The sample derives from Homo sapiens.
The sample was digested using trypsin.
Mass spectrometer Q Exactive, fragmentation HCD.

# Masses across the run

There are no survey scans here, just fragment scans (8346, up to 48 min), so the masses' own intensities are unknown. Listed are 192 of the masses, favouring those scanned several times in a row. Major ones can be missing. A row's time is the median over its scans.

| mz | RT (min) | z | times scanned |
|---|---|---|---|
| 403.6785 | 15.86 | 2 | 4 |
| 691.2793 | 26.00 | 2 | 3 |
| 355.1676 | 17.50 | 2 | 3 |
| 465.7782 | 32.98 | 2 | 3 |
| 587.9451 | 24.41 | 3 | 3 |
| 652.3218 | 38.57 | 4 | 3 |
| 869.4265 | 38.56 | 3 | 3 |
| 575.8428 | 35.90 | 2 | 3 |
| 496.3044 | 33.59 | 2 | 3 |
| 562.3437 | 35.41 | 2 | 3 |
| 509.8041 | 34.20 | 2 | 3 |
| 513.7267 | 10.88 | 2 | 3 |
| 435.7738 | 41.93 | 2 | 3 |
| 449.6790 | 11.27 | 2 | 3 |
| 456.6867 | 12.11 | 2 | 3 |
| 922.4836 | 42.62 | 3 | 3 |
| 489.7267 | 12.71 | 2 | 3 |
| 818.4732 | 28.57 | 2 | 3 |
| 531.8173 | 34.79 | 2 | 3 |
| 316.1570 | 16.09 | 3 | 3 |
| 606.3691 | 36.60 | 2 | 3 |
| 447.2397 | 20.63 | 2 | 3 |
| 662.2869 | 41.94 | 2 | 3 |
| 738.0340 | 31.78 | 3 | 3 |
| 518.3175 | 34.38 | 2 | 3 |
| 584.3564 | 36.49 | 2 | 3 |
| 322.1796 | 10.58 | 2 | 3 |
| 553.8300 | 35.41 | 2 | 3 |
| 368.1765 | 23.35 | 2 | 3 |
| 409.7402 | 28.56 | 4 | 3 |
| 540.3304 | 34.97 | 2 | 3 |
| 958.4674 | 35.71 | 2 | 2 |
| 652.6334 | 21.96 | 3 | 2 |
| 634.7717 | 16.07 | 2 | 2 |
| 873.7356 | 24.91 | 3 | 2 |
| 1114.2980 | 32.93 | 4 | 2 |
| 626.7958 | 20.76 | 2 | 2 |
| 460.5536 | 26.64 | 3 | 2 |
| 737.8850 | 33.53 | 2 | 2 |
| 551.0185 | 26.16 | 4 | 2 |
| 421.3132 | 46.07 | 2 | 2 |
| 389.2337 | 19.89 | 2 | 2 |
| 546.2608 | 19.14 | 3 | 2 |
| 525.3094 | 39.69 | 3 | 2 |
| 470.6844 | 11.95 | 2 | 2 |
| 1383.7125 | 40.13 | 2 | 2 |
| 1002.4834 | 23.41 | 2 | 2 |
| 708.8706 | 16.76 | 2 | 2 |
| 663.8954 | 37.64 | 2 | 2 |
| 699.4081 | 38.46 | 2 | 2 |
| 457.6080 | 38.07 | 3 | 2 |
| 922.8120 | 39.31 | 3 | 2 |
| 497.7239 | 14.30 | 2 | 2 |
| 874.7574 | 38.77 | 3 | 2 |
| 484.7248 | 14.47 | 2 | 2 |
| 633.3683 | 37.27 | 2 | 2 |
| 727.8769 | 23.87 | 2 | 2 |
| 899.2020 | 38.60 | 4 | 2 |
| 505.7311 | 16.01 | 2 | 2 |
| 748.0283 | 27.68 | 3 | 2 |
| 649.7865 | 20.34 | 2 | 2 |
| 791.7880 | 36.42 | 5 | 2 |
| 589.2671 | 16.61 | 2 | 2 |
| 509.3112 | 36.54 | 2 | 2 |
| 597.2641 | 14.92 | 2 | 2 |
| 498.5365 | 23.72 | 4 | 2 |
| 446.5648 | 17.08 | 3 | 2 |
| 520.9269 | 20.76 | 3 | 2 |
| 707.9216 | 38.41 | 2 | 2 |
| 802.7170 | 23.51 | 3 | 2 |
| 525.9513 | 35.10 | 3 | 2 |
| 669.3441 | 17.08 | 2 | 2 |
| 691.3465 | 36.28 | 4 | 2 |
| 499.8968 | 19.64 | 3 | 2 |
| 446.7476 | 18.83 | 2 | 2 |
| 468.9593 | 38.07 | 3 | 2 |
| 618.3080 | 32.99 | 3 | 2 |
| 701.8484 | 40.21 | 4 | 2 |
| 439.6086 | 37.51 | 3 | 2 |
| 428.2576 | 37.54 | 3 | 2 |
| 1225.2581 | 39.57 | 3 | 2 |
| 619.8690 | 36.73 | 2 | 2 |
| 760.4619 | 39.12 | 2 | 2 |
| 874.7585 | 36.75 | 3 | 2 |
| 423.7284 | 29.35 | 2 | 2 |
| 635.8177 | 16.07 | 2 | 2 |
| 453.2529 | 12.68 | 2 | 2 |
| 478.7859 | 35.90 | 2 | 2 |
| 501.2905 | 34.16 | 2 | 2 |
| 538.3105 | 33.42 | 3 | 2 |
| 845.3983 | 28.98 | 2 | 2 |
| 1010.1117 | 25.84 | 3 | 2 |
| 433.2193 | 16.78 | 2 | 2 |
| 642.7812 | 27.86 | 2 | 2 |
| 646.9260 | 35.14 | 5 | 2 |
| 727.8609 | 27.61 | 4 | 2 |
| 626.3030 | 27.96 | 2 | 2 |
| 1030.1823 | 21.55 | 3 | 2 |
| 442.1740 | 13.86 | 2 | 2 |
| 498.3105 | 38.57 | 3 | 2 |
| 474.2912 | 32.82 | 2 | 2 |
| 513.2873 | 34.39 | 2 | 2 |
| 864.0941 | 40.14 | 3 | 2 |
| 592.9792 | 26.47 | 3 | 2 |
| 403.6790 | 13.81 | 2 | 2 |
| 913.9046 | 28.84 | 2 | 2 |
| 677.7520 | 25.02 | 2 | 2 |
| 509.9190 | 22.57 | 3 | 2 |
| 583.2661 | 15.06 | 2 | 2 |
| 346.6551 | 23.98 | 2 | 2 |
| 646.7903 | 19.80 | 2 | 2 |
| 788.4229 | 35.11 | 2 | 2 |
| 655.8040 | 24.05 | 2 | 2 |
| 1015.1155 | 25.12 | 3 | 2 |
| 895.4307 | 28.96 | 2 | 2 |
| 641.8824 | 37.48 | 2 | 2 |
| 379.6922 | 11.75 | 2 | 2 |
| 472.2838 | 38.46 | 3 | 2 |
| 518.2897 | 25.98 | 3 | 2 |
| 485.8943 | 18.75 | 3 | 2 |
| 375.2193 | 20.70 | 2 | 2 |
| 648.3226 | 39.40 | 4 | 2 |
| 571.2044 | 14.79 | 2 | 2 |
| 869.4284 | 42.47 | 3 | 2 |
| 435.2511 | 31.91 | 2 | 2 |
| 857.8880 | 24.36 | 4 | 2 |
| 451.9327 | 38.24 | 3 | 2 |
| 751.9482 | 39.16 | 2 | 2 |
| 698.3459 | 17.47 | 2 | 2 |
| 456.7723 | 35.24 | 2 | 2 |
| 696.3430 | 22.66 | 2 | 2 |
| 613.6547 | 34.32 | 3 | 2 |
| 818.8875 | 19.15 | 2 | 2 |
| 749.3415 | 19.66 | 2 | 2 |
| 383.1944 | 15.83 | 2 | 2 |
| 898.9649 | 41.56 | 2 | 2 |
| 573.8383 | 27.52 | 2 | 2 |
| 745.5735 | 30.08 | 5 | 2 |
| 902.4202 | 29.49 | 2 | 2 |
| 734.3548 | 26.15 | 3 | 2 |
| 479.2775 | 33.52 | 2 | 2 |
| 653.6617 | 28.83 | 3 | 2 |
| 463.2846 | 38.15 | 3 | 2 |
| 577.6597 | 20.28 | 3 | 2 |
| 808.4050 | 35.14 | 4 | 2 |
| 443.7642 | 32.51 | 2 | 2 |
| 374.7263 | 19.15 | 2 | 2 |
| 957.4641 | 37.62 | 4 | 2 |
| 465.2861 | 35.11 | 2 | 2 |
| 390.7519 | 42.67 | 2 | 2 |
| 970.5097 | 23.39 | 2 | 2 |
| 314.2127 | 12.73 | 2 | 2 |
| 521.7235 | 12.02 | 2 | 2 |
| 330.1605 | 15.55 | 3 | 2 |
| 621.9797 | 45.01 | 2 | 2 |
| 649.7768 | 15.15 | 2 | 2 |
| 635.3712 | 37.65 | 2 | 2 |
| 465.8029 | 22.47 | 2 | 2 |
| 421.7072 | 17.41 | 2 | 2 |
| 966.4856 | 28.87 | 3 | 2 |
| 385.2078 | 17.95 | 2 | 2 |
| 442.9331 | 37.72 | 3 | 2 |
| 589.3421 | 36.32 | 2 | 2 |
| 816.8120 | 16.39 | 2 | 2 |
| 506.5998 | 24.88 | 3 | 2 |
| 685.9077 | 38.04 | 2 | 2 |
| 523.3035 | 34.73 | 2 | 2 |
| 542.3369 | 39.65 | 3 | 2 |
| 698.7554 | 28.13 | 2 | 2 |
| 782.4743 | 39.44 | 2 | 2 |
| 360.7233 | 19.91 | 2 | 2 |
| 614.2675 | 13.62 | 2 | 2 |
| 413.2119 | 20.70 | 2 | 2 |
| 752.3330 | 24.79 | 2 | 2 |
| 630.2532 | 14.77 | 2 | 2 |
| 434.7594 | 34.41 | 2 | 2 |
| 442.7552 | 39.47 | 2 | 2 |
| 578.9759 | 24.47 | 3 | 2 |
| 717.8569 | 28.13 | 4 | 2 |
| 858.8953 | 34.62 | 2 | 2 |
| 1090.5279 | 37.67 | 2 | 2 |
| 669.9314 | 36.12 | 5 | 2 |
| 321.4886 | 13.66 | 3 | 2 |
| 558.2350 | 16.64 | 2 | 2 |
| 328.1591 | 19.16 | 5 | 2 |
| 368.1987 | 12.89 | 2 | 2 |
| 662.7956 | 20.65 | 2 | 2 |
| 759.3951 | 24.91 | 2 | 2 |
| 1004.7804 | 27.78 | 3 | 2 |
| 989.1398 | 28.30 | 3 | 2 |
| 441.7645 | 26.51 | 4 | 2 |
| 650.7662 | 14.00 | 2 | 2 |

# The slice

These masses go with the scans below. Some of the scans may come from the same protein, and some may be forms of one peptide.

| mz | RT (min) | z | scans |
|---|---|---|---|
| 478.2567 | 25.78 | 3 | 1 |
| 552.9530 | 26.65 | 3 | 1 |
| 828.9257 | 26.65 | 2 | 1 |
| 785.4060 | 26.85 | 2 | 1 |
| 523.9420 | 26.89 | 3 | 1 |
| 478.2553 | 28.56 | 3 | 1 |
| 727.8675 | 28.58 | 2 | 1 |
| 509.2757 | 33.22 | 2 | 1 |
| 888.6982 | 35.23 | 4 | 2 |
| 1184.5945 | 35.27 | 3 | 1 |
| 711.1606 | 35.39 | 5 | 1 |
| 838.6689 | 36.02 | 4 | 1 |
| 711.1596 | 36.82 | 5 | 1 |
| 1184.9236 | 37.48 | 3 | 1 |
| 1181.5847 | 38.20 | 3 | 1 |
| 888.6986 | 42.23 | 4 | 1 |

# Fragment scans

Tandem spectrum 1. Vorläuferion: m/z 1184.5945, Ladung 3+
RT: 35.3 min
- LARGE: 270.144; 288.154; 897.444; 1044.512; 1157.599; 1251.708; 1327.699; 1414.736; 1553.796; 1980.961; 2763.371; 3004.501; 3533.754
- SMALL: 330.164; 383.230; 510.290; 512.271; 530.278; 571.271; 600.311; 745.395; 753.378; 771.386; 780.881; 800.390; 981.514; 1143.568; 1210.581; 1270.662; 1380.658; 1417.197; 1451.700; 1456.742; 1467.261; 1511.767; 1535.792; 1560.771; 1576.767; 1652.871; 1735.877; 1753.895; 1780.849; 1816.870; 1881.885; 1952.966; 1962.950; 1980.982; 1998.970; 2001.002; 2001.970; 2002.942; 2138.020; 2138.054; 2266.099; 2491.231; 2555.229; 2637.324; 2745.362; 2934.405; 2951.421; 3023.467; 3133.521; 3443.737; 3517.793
Possible peptides:
#1 SLSLEATSPLSAEKHSC[Carbamidomethyl]TVPEGLLFPAEYYVR	99%
Matched peaks: y4 = 600.311, y6 = 800.390, y7 = 897.444, y8 = 1044.512, y11 = 1327.699, y12 = 1456.742, y13 = 1553.796, y14 = 1652.871, y15 = 1753.895, y24 = 2763.371, y26 = 2951.421, b3 = 288.154, b5 = 530.278, b12 = 1157.599, b14 = 1414.736, b19 = 1998.970, y13-H2O = 1535.792, y24-H2O = 2745.362, y25-NH3++ = 1417.197, y27-H2O = 3004.501, y28-H2O = 3133.521, b3-H2O = 270.144, b4-H2O = 383.230, b5-H2O = 512.271, b8-H2O = 771.386, b10-H2O = 981.514, b17-H2O = 1780.849, b18-H2O = 1881.885, b19-H2O = 1980.961, b24-NH3 = 2491.231, b25-H2O = 2637.324, int. SLE = 330.164, int. PEGLL = 510.290

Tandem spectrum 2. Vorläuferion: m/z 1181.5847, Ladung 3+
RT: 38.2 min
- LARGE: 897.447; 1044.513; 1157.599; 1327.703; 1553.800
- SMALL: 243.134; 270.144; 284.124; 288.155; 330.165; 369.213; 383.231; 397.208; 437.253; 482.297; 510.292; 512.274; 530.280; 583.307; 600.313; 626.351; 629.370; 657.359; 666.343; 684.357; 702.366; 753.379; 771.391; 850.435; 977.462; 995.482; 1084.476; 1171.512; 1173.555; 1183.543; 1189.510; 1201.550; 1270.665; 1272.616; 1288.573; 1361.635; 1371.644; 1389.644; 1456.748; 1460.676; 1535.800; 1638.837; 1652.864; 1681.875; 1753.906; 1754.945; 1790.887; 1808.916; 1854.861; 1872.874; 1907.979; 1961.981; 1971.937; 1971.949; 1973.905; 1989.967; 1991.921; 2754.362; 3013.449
Compared with scan 1, this peptide measures about 9.03 Da lighter. Recurring here: scan 1's y4, y7, y8, y11, y12, y13, y14 and y15. Shifted by that mass: that scan's b19 to 1989.967, y24 to 2754.362.
Possible peptides:
#1 SLSLEATSPLSAEKHSC[Trioxidation]TVPEGLLFPAEYYVR	90%
Matched peaks: y3 = 437.253, y4 = 600.313, y7 = 897.447, y8 = 1044.513, y10 = 1270.665, y11 = 1327.703, y12 = 1456.748, y13 = 1553.800, y14 = 1652.864, y15 = 1753.906, y17 = 1991.921, y22++ = 1272.616, y24 = 2754.362, y27 = 3013.449, b3 = 288.155, b5 = 530.280, b7 = 702.366, b12 = 1157.599, b16 = 1638.837, b19 = 1989.967, b19++ = 995.482, y13-H2O = 1535.800, y17-H2O = 1973.905, b3-H2O = 270.144, b4-H2O = 383.231, b5-H2O = 512.274, b6-H2O = 583.307, b7-H2O = 684.357, b8-H2O = 771.391, b18-H2O = 1872.874, b19-H2O = 1971.937, int. LE = 243.134, int. PEG = 284.124, int. SLE = 330.165, int. PLSA = 369.213, int. PEGL = 397.208, int. PEGLL = 510.292, int. PLSAEK = 626.351, int. PEGLLF = 657.359

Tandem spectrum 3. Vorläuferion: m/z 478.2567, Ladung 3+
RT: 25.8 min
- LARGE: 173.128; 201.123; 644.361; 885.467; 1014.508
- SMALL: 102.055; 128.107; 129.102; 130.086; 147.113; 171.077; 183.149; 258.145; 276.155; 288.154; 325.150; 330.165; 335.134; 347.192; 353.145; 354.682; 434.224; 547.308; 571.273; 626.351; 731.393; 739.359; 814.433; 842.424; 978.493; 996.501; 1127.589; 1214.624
Possible peptides:
#1 SLSLEATSPLSAEK	99%
Matched peaks: y1 = 147.113, y2 = 276.155, y3 = 347.192, y4 = 434.224, y5 = 547.308, y6 = 644.361, y7 = 731.393, b2 = 201.123, b3 = 288.154, y1-H2O = 129.102, y1-NH3 = 130.086, y2-H2O = 258.145, y3-NH3 = 330.165, y6-H2O = 626.351, y8-H2O = 814.433, y9-H2O = 885.467, y10-H2O = 1014.508, y11-H2O = 1127.589, y12-H2O = 1214.624, a2 = 173.128, E immonium = 102.055

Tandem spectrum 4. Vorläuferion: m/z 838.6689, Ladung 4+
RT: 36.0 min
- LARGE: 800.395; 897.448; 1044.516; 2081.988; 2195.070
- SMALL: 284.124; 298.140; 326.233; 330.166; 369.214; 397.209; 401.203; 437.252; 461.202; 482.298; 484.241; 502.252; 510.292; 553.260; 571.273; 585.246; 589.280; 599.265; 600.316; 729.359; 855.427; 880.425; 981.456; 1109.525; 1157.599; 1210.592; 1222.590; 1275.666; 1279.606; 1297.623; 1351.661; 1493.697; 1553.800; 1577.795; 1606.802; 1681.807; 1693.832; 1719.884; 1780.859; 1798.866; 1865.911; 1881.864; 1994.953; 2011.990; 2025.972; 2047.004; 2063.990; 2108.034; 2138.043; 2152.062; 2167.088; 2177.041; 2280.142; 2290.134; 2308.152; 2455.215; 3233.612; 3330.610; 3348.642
Relative to scan 1, this peptide measures about 200.12 Da lighter. Recurring here: scan 1's y4, y6, y7, y8 and y13. Shifted by that mass: scan 1's b5 to 330.166 (b3 here), b19 to 1798.866 (b17 here).
Possible peptides:
#1 SLEATSPLSAEKHSC[Carbamidomethyl]TVPEGLLFPAEYYVR	99%
Matched peaks: y3 = 437.252, y4 = 600.316, y5 = 729.359, y6 = 800.395, y7 = 897.448, y8 = 1044.516, y9 = 1157.599, y13 = 1553.800, y18 = 2138.043, b3 = 330.166, b4 = 401.203, b5 = 502.252, b6 = 589.280, b17 = 1798.866, b20 = 2081.988, b21 = 2195.070, b22 = 2308.152, b23 = 2455.215, y7-NH3 = 880.425, b5-H2O = 484.241, b6-H2O = 571.273, b17-H2O = 1780.859, b20-H2O = 2063.990, b21-H2O = 2177.041, b22-H2O = 2290.134, int. PEG = 284.124, int. PAE = 298.140, int. PLSA = 369.214, int. PEGL = 397.209, int. PAEY = 461.202, int. PEGLL = 510.292

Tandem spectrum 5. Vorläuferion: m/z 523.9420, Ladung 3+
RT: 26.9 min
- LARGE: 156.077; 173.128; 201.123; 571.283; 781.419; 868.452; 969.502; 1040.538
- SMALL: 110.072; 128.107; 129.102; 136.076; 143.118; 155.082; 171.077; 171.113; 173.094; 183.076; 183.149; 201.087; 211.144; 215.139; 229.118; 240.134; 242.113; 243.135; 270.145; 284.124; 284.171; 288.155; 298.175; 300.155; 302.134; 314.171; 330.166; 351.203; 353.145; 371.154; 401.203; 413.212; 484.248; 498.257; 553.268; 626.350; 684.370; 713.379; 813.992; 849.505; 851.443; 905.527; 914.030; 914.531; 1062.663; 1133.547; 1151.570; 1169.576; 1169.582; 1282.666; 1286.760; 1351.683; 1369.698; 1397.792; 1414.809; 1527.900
Compared with scan 3, this peptide measures about 137.06 Da heavier. Recurring here: scan 3's b2 and b3. Moved by the same mass: that scan's y1 to 284.171 (y2 here), y2 to 413.212 (y3 here), y3 to 484.248 (y4 here), y4 to 571.283 (y5 here), y5 to 684.370 (y6 here).
Possible peptides:
#1 SLSLEATSPLSAEKH	99%
Matched peaks: y1 = 156.077, y2 = 284.171, y3 = 413.212, y4 = 484.248, y5 = 571.283, y6 = 684.370, y7 = 781.419, y8 = 868.452, y9 = 969.502, y10 = 1040.538, y11 = 1169.582, y12 = 1282.666, y13 = 1369.698, b2 = 201.123, b3 = 288.155, y5-H2O = 553.268, y11-H2O = 1151.570, y13-H2O = 1351.683, b3-H2O = 270.145, a2 = 173.128, int. EA-H2O = 183.076, int. PL-CO = 183.149, int. EA = 201.087, int. PL = 211.144, int. LE-CO = 215.139, int. LE = 243.135, int. EAT-H2O = 284.124, int. SPL = 298.175, int. EAT = 302.134, int. LEA = 314.171, int. SLE = 330.166, int. SLEA = 401.203, int. PLSAE = 498.257, int. PLSAEK = 626.350, H immonium = 110.072

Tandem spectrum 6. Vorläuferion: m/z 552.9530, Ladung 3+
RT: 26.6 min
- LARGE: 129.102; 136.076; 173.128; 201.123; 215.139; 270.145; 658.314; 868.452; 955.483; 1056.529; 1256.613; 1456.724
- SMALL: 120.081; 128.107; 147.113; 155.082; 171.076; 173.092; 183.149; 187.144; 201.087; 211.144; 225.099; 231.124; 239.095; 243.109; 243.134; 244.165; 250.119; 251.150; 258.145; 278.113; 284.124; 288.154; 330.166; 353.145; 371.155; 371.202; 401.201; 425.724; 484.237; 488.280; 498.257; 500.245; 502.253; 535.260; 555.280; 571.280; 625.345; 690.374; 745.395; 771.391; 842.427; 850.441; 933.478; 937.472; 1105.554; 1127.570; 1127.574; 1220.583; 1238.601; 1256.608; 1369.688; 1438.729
Relative to scan 5, the neutral mass is about 87.03 Da heavier. Shared peaks include scan 5's b2 and b3. Shifted by that mass: that scan's y1 to 243.109 (y2 here), y2 to 371.202 (y3 here), y3 to 500.245 (y4 here), y4 to 571.280 (y5 here), y5 to 658.314 (y6 here).
Possible peptides:
#1 SLSLEATSPLSAEKHS	99%
Matched peaks: y2 = 243.109, y3 = 371.202, y4 = 500.245, y5 = 571.280, y6 = 658.314, y7 = 771.391, y8 = 868.452, y9 = 955.483, y10 = 1056.529, y11 = 1127.570, y12 = 1256.613, y13 = 1369.688, y14 = 1456.724, b2 = 201.123, b3 = 288.154, y2-H2O = 225.099, y8-H2O = 850.441, y8-H2O++ = 425.724, y9-H2O = 937.472, y11-H2O++ = 555.280, y12-H2O = 1238.601, y14-H2O = 1438.729, b3-H2O = 270.145, a2 = 173.128, int. AT-H2O = 155.082, int. AT = 173.092, int. PL-CO = 183.149, int. EA = 201.087, int. PL = 211.144, int. LE-CO = 215.139, int. LE = 243.134, int. EK = 258.145, int. SLE = 330.166, int. SLEA = 401.201, int. PLSAE = 498.257

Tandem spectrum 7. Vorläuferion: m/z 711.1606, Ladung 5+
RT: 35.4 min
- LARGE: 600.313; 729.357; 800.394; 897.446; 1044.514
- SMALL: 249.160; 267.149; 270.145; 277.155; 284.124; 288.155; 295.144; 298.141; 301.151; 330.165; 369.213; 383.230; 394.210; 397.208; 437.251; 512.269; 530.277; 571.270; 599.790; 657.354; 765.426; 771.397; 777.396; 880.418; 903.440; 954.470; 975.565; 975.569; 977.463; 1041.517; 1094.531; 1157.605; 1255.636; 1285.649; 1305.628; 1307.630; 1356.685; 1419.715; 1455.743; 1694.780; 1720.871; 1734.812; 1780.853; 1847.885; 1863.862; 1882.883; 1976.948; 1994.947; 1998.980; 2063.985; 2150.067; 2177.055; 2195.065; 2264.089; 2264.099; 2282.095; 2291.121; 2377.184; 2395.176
The same neutral mass as scan 1, at another charge and at about the same time. Recurring here: that scan's b3, b5, b12, b19, y4, y6, y7 and y8.
Possible peptides:
#1 SLSLEATSPLSAEKHSC[Carbamidomethyl]TVPEGLLFPAEYYVR	90%
Matched peaks: y3 = 437.251, y4 = 600.313, y5 = 729.357, y6 = 800.394, y7 = 897.446, y8 = 1044.514, y13++ = 777.396, b3 = 288.155, b5 = 530.277, b12 = 1157.605, b19 = 1998.980, b22 = 2282.095, b23 = 2395.176, y7-NH3 = 880.418, b3-H2O = 270.145, b4-H2O = 383.230, b5-H2O = 512.269, b17-H2O = 1780.853, b18-NH3 = 1882.883, b22-H2O = 2264.089, b23-H2O = 2377.184, int. PEG = 284.124, int. PAE = 298.141, int. SLE = 330.165, int. PLSA = 369.213, int. PEGL = 397.208

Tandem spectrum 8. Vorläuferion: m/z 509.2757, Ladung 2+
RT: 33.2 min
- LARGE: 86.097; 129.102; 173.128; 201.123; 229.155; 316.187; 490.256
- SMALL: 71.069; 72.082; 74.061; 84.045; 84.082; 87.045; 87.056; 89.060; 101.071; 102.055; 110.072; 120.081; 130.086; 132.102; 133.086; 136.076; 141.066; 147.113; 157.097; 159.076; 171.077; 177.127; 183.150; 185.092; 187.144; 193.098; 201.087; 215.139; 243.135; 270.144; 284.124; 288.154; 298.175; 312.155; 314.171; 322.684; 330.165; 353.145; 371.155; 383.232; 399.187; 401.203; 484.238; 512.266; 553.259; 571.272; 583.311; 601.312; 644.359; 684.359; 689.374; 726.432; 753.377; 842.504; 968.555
Against scan 3, the neutral mass is about 415.21 Da lighter. Shared peaks include that scan's b2 and b3. Shifted by that mass: that scan's y5 to 132.102 (y1 here), y6 to 229.155 (y2 here), y7 to 316.187 (y3 here).
Possible peptides:
#1 SLSLEATSPL	99%
Matched peaks: y1 = 132.102, y2 = 229.155, y3 = 316.187, b2 = 201.123, b3 = 288.154, y3-H2O = 298.175, b3-H2O = 270.144, b4-H2O = 383.232, b6-H2O = 583.311, b7-H2O = 684.359, a2 = 173.128, int. SP-CO = 157.097, int. SP = 185.092, int. EA = 201.087, int. LE-CO = 215.139, int. LE = 243.135, int. SLE-H2O = 312.155, int. LEA = 314.171, int. SLE = 330.165, int. SLEA = 401.203, T immonium = 74.061, E-H2O immonium = 84.045, L/I immonium = 86.097, E immonium = 102.055

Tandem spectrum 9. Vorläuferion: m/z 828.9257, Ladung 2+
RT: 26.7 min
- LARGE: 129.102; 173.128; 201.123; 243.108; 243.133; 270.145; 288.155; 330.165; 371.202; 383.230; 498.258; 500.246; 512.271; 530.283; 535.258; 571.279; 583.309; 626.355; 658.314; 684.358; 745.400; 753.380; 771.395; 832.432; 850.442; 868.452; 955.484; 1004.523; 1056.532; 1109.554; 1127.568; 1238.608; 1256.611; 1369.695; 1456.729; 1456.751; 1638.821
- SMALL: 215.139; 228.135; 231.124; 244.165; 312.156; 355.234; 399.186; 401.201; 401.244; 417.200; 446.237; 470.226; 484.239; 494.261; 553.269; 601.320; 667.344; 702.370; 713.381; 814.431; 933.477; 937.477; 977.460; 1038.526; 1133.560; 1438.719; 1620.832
Same neutral mass as scan 6, in a different charge state and at about the same time. The peaks in common include that scan's y7, y8, y9, y10, y11, y12, y13 and y14.
Possible peptides:
#1 SLSLEATSPLSAEKHS	99%
Matched peaks: y2 = 243.108, y3 = 371.202, y4 = 500.246, y5 = 571.279, y6 = 658.314, y7 = 771.395, y8 = 868.452, y9 = 955.484, y10 = 1056.532, y11 = 1127.568, y12 = 1256.611, y13 = 1369.695, y14 = 1456.729, b2 = 201.123, b3 = 288.155, b4 = 401.244, b5 = 530.283, b6 = 601.320, b7 = 702.370, y5-H2O = 553.269, y8-H2O = 850.442, y9-H2O = 937.477, y10-H2O = 1038.526, y11-H2O = 1109.554, y12-H2O = 1238.608, y14-H2O = 1438.719, b3-H2O = 270.145, b4-H2O = 383.230, b5-H2O = 512.271, b6-H2O = 583.309, b7-H2O = 684.358, a2 = 173.128, int. LE-CO = 215.139, int. LE = 243.133, int. SLE-H2O = 312.156, int. SLE = 330.165, int. SLEA = 401.201, int. PLSAE = 498.258, int. PLSAEK = 626.355

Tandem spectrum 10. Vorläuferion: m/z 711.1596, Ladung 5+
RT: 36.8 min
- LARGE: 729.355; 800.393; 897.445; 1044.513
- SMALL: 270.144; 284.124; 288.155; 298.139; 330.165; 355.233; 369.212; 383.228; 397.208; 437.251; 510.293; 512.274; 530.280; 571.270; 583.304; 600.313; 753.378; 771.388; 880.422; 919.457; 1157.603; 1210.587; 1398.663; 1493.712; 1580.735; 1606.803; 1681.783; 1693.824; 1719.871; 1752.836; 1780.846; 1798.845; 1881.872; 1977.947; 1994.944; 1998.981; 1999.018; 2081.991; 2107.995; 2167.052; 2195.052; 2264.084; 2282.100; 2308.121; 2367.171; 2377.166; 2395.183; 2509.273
Same neutral mass as scan 1, at another charge, but 2 min later. Recurring here: that scan's b3, b5, b12, b19, y4, y6, y7 and y8.
Possible peptides:
#1 SLSLEATSPLSAEKHSC[Carbamidomethyl]TVPEGLLFPAEYYVR	90%
Matched peaks: y3 = 437.251, y4 = 600.313, y5 = 729.355, y6 = 800.393, y7 = 897.445, y8 = 1044.513, b3 = 288.155, b5 = 530.280, b12 = 1157.603, b19 = 1998.981, b22 = 2282.100, b23 = 2395.183, y7-NH3 = 880.422, b3-H2O = 270.144, b4-H2O = 383.228, b5-H2O = 512.274, b6-H2O = 583.304, b8-H2O = 771.388, b17-H2O = 1780.846, b22-H2O = 2264.084, b23-H2O = 2377.166, a23 = 2367.171, int. PEG = 284.124, int. PAE = 298.139, int. SLE = 330.165, int. PLSA = 369.212, int. PEGL = 397.208, int. PEGLL = 510.293

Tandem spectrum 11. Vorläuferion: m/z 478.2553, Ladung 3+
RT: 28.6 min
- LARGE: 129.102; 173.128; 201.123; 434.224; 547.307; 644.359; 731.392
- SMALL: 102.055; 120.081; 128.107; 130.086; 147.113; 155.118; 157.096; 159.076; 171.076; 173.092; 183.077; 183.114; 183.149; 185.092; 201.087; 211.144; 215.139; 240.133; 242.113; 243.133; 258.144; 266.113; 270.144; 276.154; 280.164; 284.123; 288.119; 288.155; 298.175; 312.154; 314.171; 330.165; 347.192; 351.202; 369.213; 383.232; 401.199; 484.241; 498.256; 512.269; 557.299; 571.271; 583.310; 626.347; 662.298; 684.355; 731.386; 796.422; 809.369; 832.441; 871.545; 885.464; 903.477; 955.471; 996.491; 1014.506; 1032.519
Same precursor as scan 3, but 3 min later. Shared peaks include that scan's b3, y1, y2, y3, y4, y5, y6 and y7.
Possible peptides:
#1 SLSLEATSPLSAEK	99%
Matched peaks: y1 = 147.113, y2 = 276.154, y3 = 347.192, y4 = 434.224, y5 = 547.307, y6 = 644.359, y7 = 731.392, y8 = 832.441, y9 = 903.477, y10 = 1032.519, b2 = 201.123, b3 = 288.155, y1-H2O = 129.102, y1-NH3 = 130.086, y2-H2O = 258.144, y3-NH3 = 330.165, y6-H2O = 626.347, y6-NH3++ = 314.171, y9-H2O = 885.464, y10-H2O = 1014.506, b2-H2O = 183.114, b3-H2O = 270.144, b4-H2O = 383.232, b5-H2O = 512.269, b6-H2O = 583.310, b7-H2O = 684.355, a2 = 173.128, int. SP-CO = 157.096, int. SA = 159.076, int. AT = 173.092, int. EA-H2O = 183.077, int. PL-CO = 183.149, int. SP = 185.092, int. EA = 201.087, int. PL = 211.144, int. LE-CO = 215.139, int. LE = 243.133, int. SPL-H2O = 280.164, int. SAE = 288.119, int. SPL = 298.175, int. PLSA = 369.213, int. SLEA = 401.199, int. PLSAE = 498.256, E immonium = 102.055

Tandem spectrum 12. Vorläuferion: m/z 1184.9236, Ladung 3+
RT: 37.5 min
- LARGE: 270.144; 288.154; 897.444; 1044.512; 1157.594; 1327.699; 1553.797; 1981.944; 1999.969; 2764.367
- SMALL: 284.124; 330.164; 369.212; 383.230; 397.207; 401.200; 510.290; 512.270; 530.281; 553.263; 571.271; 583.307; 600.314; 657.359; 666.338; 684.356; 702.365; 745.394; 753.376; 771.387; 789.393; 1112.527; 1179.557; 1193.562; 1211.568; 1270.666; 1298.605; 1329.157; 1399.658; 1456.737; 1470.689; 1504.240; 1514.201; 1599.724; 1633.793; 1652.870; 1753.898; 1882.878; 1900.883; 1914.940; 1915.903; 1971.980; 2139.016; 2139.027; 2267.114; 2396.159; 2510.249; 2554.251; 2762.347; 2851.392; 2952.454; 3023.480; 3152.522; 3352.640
Possible peptides:
#1 SLSLEATSPLSAEKHSC[Carbamidomethyl]TVPEGLLFPAEYYVR picked at isotope +1	90%
Matched peaks: y4 = 600.314, y7 = 897.444, y8 = 1044.512, y11 = 1327.699, y12 = 1456.737, y13 = 1553.797, y14 = 1652.870, y15 = 1753.898, b3 = 288.154, b5 = 530.281, b7 = 702.365, b8 = 789.393, b12 = 1157.594, b28 = 2952.454, b3-H2O = 270.144, b4-H2O = 383.230, b5-H2O = 512.270, b6-H2O = 583.307, b7-H2O = 684.356, b8-H2O = 771.387, b18-NH3 = 1882.878, b19-NH3 = 1981.944, int. PEG = 284.124, int. SLE = 330.164, int. PLSA = 369.212, int. PEGL = 397.207, int. SLEA = 401.200, int. PEGLL = 510.290, int. PEGLLF = 657.359

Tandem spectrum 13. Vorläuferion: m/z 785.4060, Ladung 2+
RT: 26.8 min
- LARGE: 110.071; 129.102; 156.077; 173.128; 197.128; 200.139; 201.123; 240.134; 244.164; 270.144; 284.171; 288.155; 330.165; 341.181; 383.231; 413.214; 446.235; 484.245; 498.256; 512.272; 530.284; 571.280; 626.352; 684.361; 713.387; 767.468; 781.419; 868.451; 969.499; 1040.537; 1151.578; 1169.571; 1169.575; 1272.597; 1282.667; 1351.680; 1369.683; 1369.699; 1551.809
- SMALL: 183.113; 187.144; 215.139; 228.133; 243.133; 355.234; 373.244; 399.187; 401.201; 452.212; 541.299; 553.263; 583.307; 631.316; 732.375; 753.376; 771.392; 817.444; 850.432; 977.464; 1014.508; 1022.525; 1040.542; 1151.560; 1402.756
The same neutral mass as scan 5, at another charge and at about the same time. The peaks in common include that scan's y6, y7, y8, y9, y10, y11, y12 and y13.
Possible peptides:
#1 SLSLEATSPLSAEKH	99%
Matched peaks: y1 = 156.077, y2 = 284.171, y3 = 413.214, y5 = 571.280, y6 = 684.361, y7 = 781.419, y8 = 868.451, y9 = 969.499, y10 = 1040.537, y11 = 1169.575, y12 = 1282.667, y13 = 1369.699, b2 = 201.123, b3 = 288.155, b5 = 530.284, y8-H2O = 850.432, y10-H2O = 1022.525, y11-H2O = 1151.578, y13-H2O = 1351.680, b2-H2O = 183.113, b3-H2O = 270.144, b4-H2O = 383.231, b5-H2O = 512.272, b6-H2O = 583.307, b8-H2O = 771.392, a2 = 173.128, int. LE-CO = 215.139, int. LE = 243.133, int. SLE = 330.165, int. SLEA = 401.201, int. PLSAE = 498.256, int. PLSAEK = 626.352, H immonium = 110.071

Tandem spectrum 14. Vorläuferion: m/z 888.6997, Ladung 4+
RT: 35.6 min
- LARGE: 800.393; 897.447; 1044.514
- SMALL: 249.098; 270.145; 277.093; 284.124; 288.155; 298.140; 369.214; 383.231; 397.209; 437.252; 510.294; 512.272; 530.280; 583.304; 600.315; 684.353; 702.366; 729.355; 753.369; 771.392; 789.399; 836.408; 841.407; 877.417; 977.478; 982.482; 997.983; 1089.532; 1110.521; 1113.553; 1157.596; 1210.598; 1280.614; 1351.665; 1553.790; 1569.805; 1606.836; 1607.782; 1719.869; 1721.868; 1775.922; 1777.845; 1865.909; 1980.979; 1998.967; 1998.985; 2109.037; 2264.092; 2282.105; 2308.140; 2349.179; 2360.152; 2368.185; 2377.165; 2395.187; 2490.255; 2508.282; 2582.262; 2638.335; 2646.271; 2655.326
Same neutral mass as scan 7, in a different charge state and at about the same time. Recurring here: scan 7's b22, b23, y3, y4, y5, y6, y7 and y8.
Possible peptides:
#1 SLSLEATSPLSAEKHSC[Carbamidomethyl]TVPEGLLFPAEYYVR	90%
Matched peaks: y3 = 437.252, y4 = 600.315, y5 = 729.355, y6 = 800.393, y7 = 897.447, y8 = 1044.514, y13 = 1553.790, b3 = 288.155, b5 = 530.280, b7 = 702.366, b8 = 789.399, b12 = 1157.596, b19 = 1998.985, b22 = 2282.105, b23 = 2395.187, b24 = 2508.282, b25 = 2655.326, b3-H2O = 270.145, b4-H2O = 383.231, b5-H2O = 512.272, b6-H2O = 583.304, b7-H2O = 684.353, b8-H2O = 771.392, b19-H2O = 1980.979, b22-H2O = 2264.092, b23-H2O = 2377.165, b24-H2O = 2490.255, b25-NH3 = 2638.335, int. PEG = 284.124, int. PAE = 298.140, int. PLSA = 369.214, int. PEGL = 397.209, int. PEGLL = 510.294

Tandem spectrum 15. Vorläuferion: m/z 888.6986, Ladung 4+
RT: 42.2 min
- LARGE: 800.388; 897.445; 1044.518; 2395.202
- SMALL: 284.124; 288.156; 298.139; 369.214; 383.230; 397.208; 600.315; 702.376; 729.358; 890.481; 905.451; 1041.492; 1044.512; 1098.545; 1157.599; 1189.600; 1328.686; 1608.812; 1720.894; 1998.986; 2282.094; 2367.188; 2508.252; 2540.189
The same neutral mass as scan 7, at another charge, but 7 min later. Shared peaks include scan 7's b19, b22, b23, y4, y5, y6, y7 and y8.
Possible peptides:
#1 SLSLEATSPLSAEKHSC[Carbamidomethyl]TVPEGLLFPAEYYVR	90%
Matched peaks: y4 = 600.315, y5 = 729.358, y6 = 800.388, y7 = 897.445, y8 = 1044.518, b3 = 288.156, b7 = 702.376, b12 = 1157.599, b19 = 1998.986, b22 = 2282.094, b23 = 2395.202, b24 = 2508.252, b4-H2O = 383.230, a23 = 2367.188, int. PEG = 284.124, int. PAE = 298.139, int. PLSA = 369.214, int. PEGL = 397.208

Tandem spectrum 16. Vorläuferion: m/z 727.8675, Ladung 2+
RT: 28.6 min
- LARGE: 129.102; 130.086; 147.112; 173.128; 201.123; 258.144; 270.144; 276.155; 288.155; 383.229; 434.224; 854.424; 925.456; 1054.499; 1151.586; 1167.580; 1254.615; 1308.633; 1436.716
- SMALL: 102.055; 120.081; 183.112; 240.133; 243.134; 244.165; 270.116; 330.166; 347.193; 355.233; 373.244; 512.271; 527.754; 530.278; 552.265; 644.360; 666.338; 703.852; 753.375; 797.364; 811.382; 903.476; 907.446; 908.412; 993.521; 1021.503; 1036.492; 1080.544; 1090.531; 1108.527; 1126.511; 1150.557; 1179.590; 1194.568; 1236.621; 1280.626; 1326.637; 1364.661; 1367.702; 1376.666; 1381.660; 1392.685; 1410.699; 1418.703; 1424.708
Relative to scan 3, this peptide measures about 21.97 Da heavier. The peaks in common include that scan's b2, b3, y1, y2, y3, y4 and y6.
Possible peptides:
#1 SLSLEATSPLSAEK and a sodium ion in place of a proton (+21.982 Da), position not fixed by the fragments	90%
Matched peaks: y1 = 147.112, y2 = 276.155, y3 = 347.193, y4 = 434.224, y6 = 644.360, y9 = 903.476, y10 = 1054.499, y10++ = 527.754, y11 = 1167.580, y12 = 1254.615, y13 = 1367.702, b2 = 201.123, b3 = 288.155, b5 = 552.265, b8 = 811.382, b12 = 1179.590, b13 = 1308.633, y1-H2O = 129.102, y1-NH3 = 130.086, y2-H2O = 258.144, y3-NH3 = 330.166, y5-NH3 = 530.278, y10-H2O = 1036.492, y11-NH3 = 1150.557, b2-H2O = 183.112, b3-H2O = 270.144, b4-H2O = 383.229, b11-H2O = 1090.531, a2 = 173.128, a12 = 1151.586, a13 = 1280.626, E immonium = 102.055

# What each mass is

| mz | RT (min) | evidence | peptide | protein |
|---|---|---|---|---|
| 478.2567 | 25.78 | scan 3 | SLSLEATSPLSAEK | PALB2 |
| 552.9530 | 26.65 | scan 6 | SLSLEATSPLSAEKHS | PALB2 |
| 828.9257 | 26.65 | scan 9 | SLSLEATSPLSAEKHS | PALB2 |
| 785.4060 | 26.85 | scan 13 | SLSLEATSPLSAEKH | PALB2 |
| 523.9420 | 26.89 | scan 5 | SLSLEATSPLSAEKH | PALB2 |
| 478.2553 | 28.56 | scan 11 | SLSLEATSPLSAEK | PALB2 |
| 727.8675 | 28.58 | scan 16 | SLSLEATSPLSAEK and a sodium ion in place of a proton (+21.982 Da), position not fixed by the fragments | PALB2 |
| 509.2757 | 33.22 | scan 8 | SLSLEATSPL | PALB2 |
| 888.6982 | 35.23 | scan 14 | SLSLEATSPLSAEKHSC[Carbamidomethyl]TVPEGLLFPAEYYVR | PALB2 |
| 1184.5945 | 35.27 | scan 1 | SLSLEATSPLSAEKHSC[Carbamidomethyl]TVPEGLLFPAEYYVR | PALB2 |
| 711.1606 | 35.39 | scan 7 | SLSLEATSPLSAEKHSC[Carbamidomethyl]TVPEGLLFPAEYYVR | PALB2 |
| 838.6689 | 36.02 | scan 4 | SLEATSPLSAEKHSC[Carbamidomethyl]TVPEGLLFPAEYYVR | PALB2 |
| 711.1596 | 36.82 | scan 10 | SLSLEATSPLSAEKHSC[Carbamidomethyl]TVPEGLLFPAEYYVR | PALB2 |
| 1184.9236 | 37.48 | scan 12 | SLSLEATSPLSAEKHSC[Carbamidomethyl]TVPEGLLFPAEYYVR picked at isotope +1 | PALB2 |
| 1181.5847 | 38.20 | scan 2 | SLSLEATSPLSAEKHSC[Trioxidation]TVPEGLLFPAEYYVR | PALB2 |
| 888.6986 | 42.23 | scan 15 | SLSLEATSPLSAEKHSC[Carbamidomethyl]TVPEGLLFPAEYYVR | PALB2 |

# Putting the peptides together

- Scans 1, 2, 3, 4, 5, 6, 7, 8, 9, 10, 11, 12, 13, 14, 15 and 16: 6 peptides of Partner and localizer of BRCA2 (PALB2, Q86YC2). These scans cover residues 380-411 of its 1186 residues.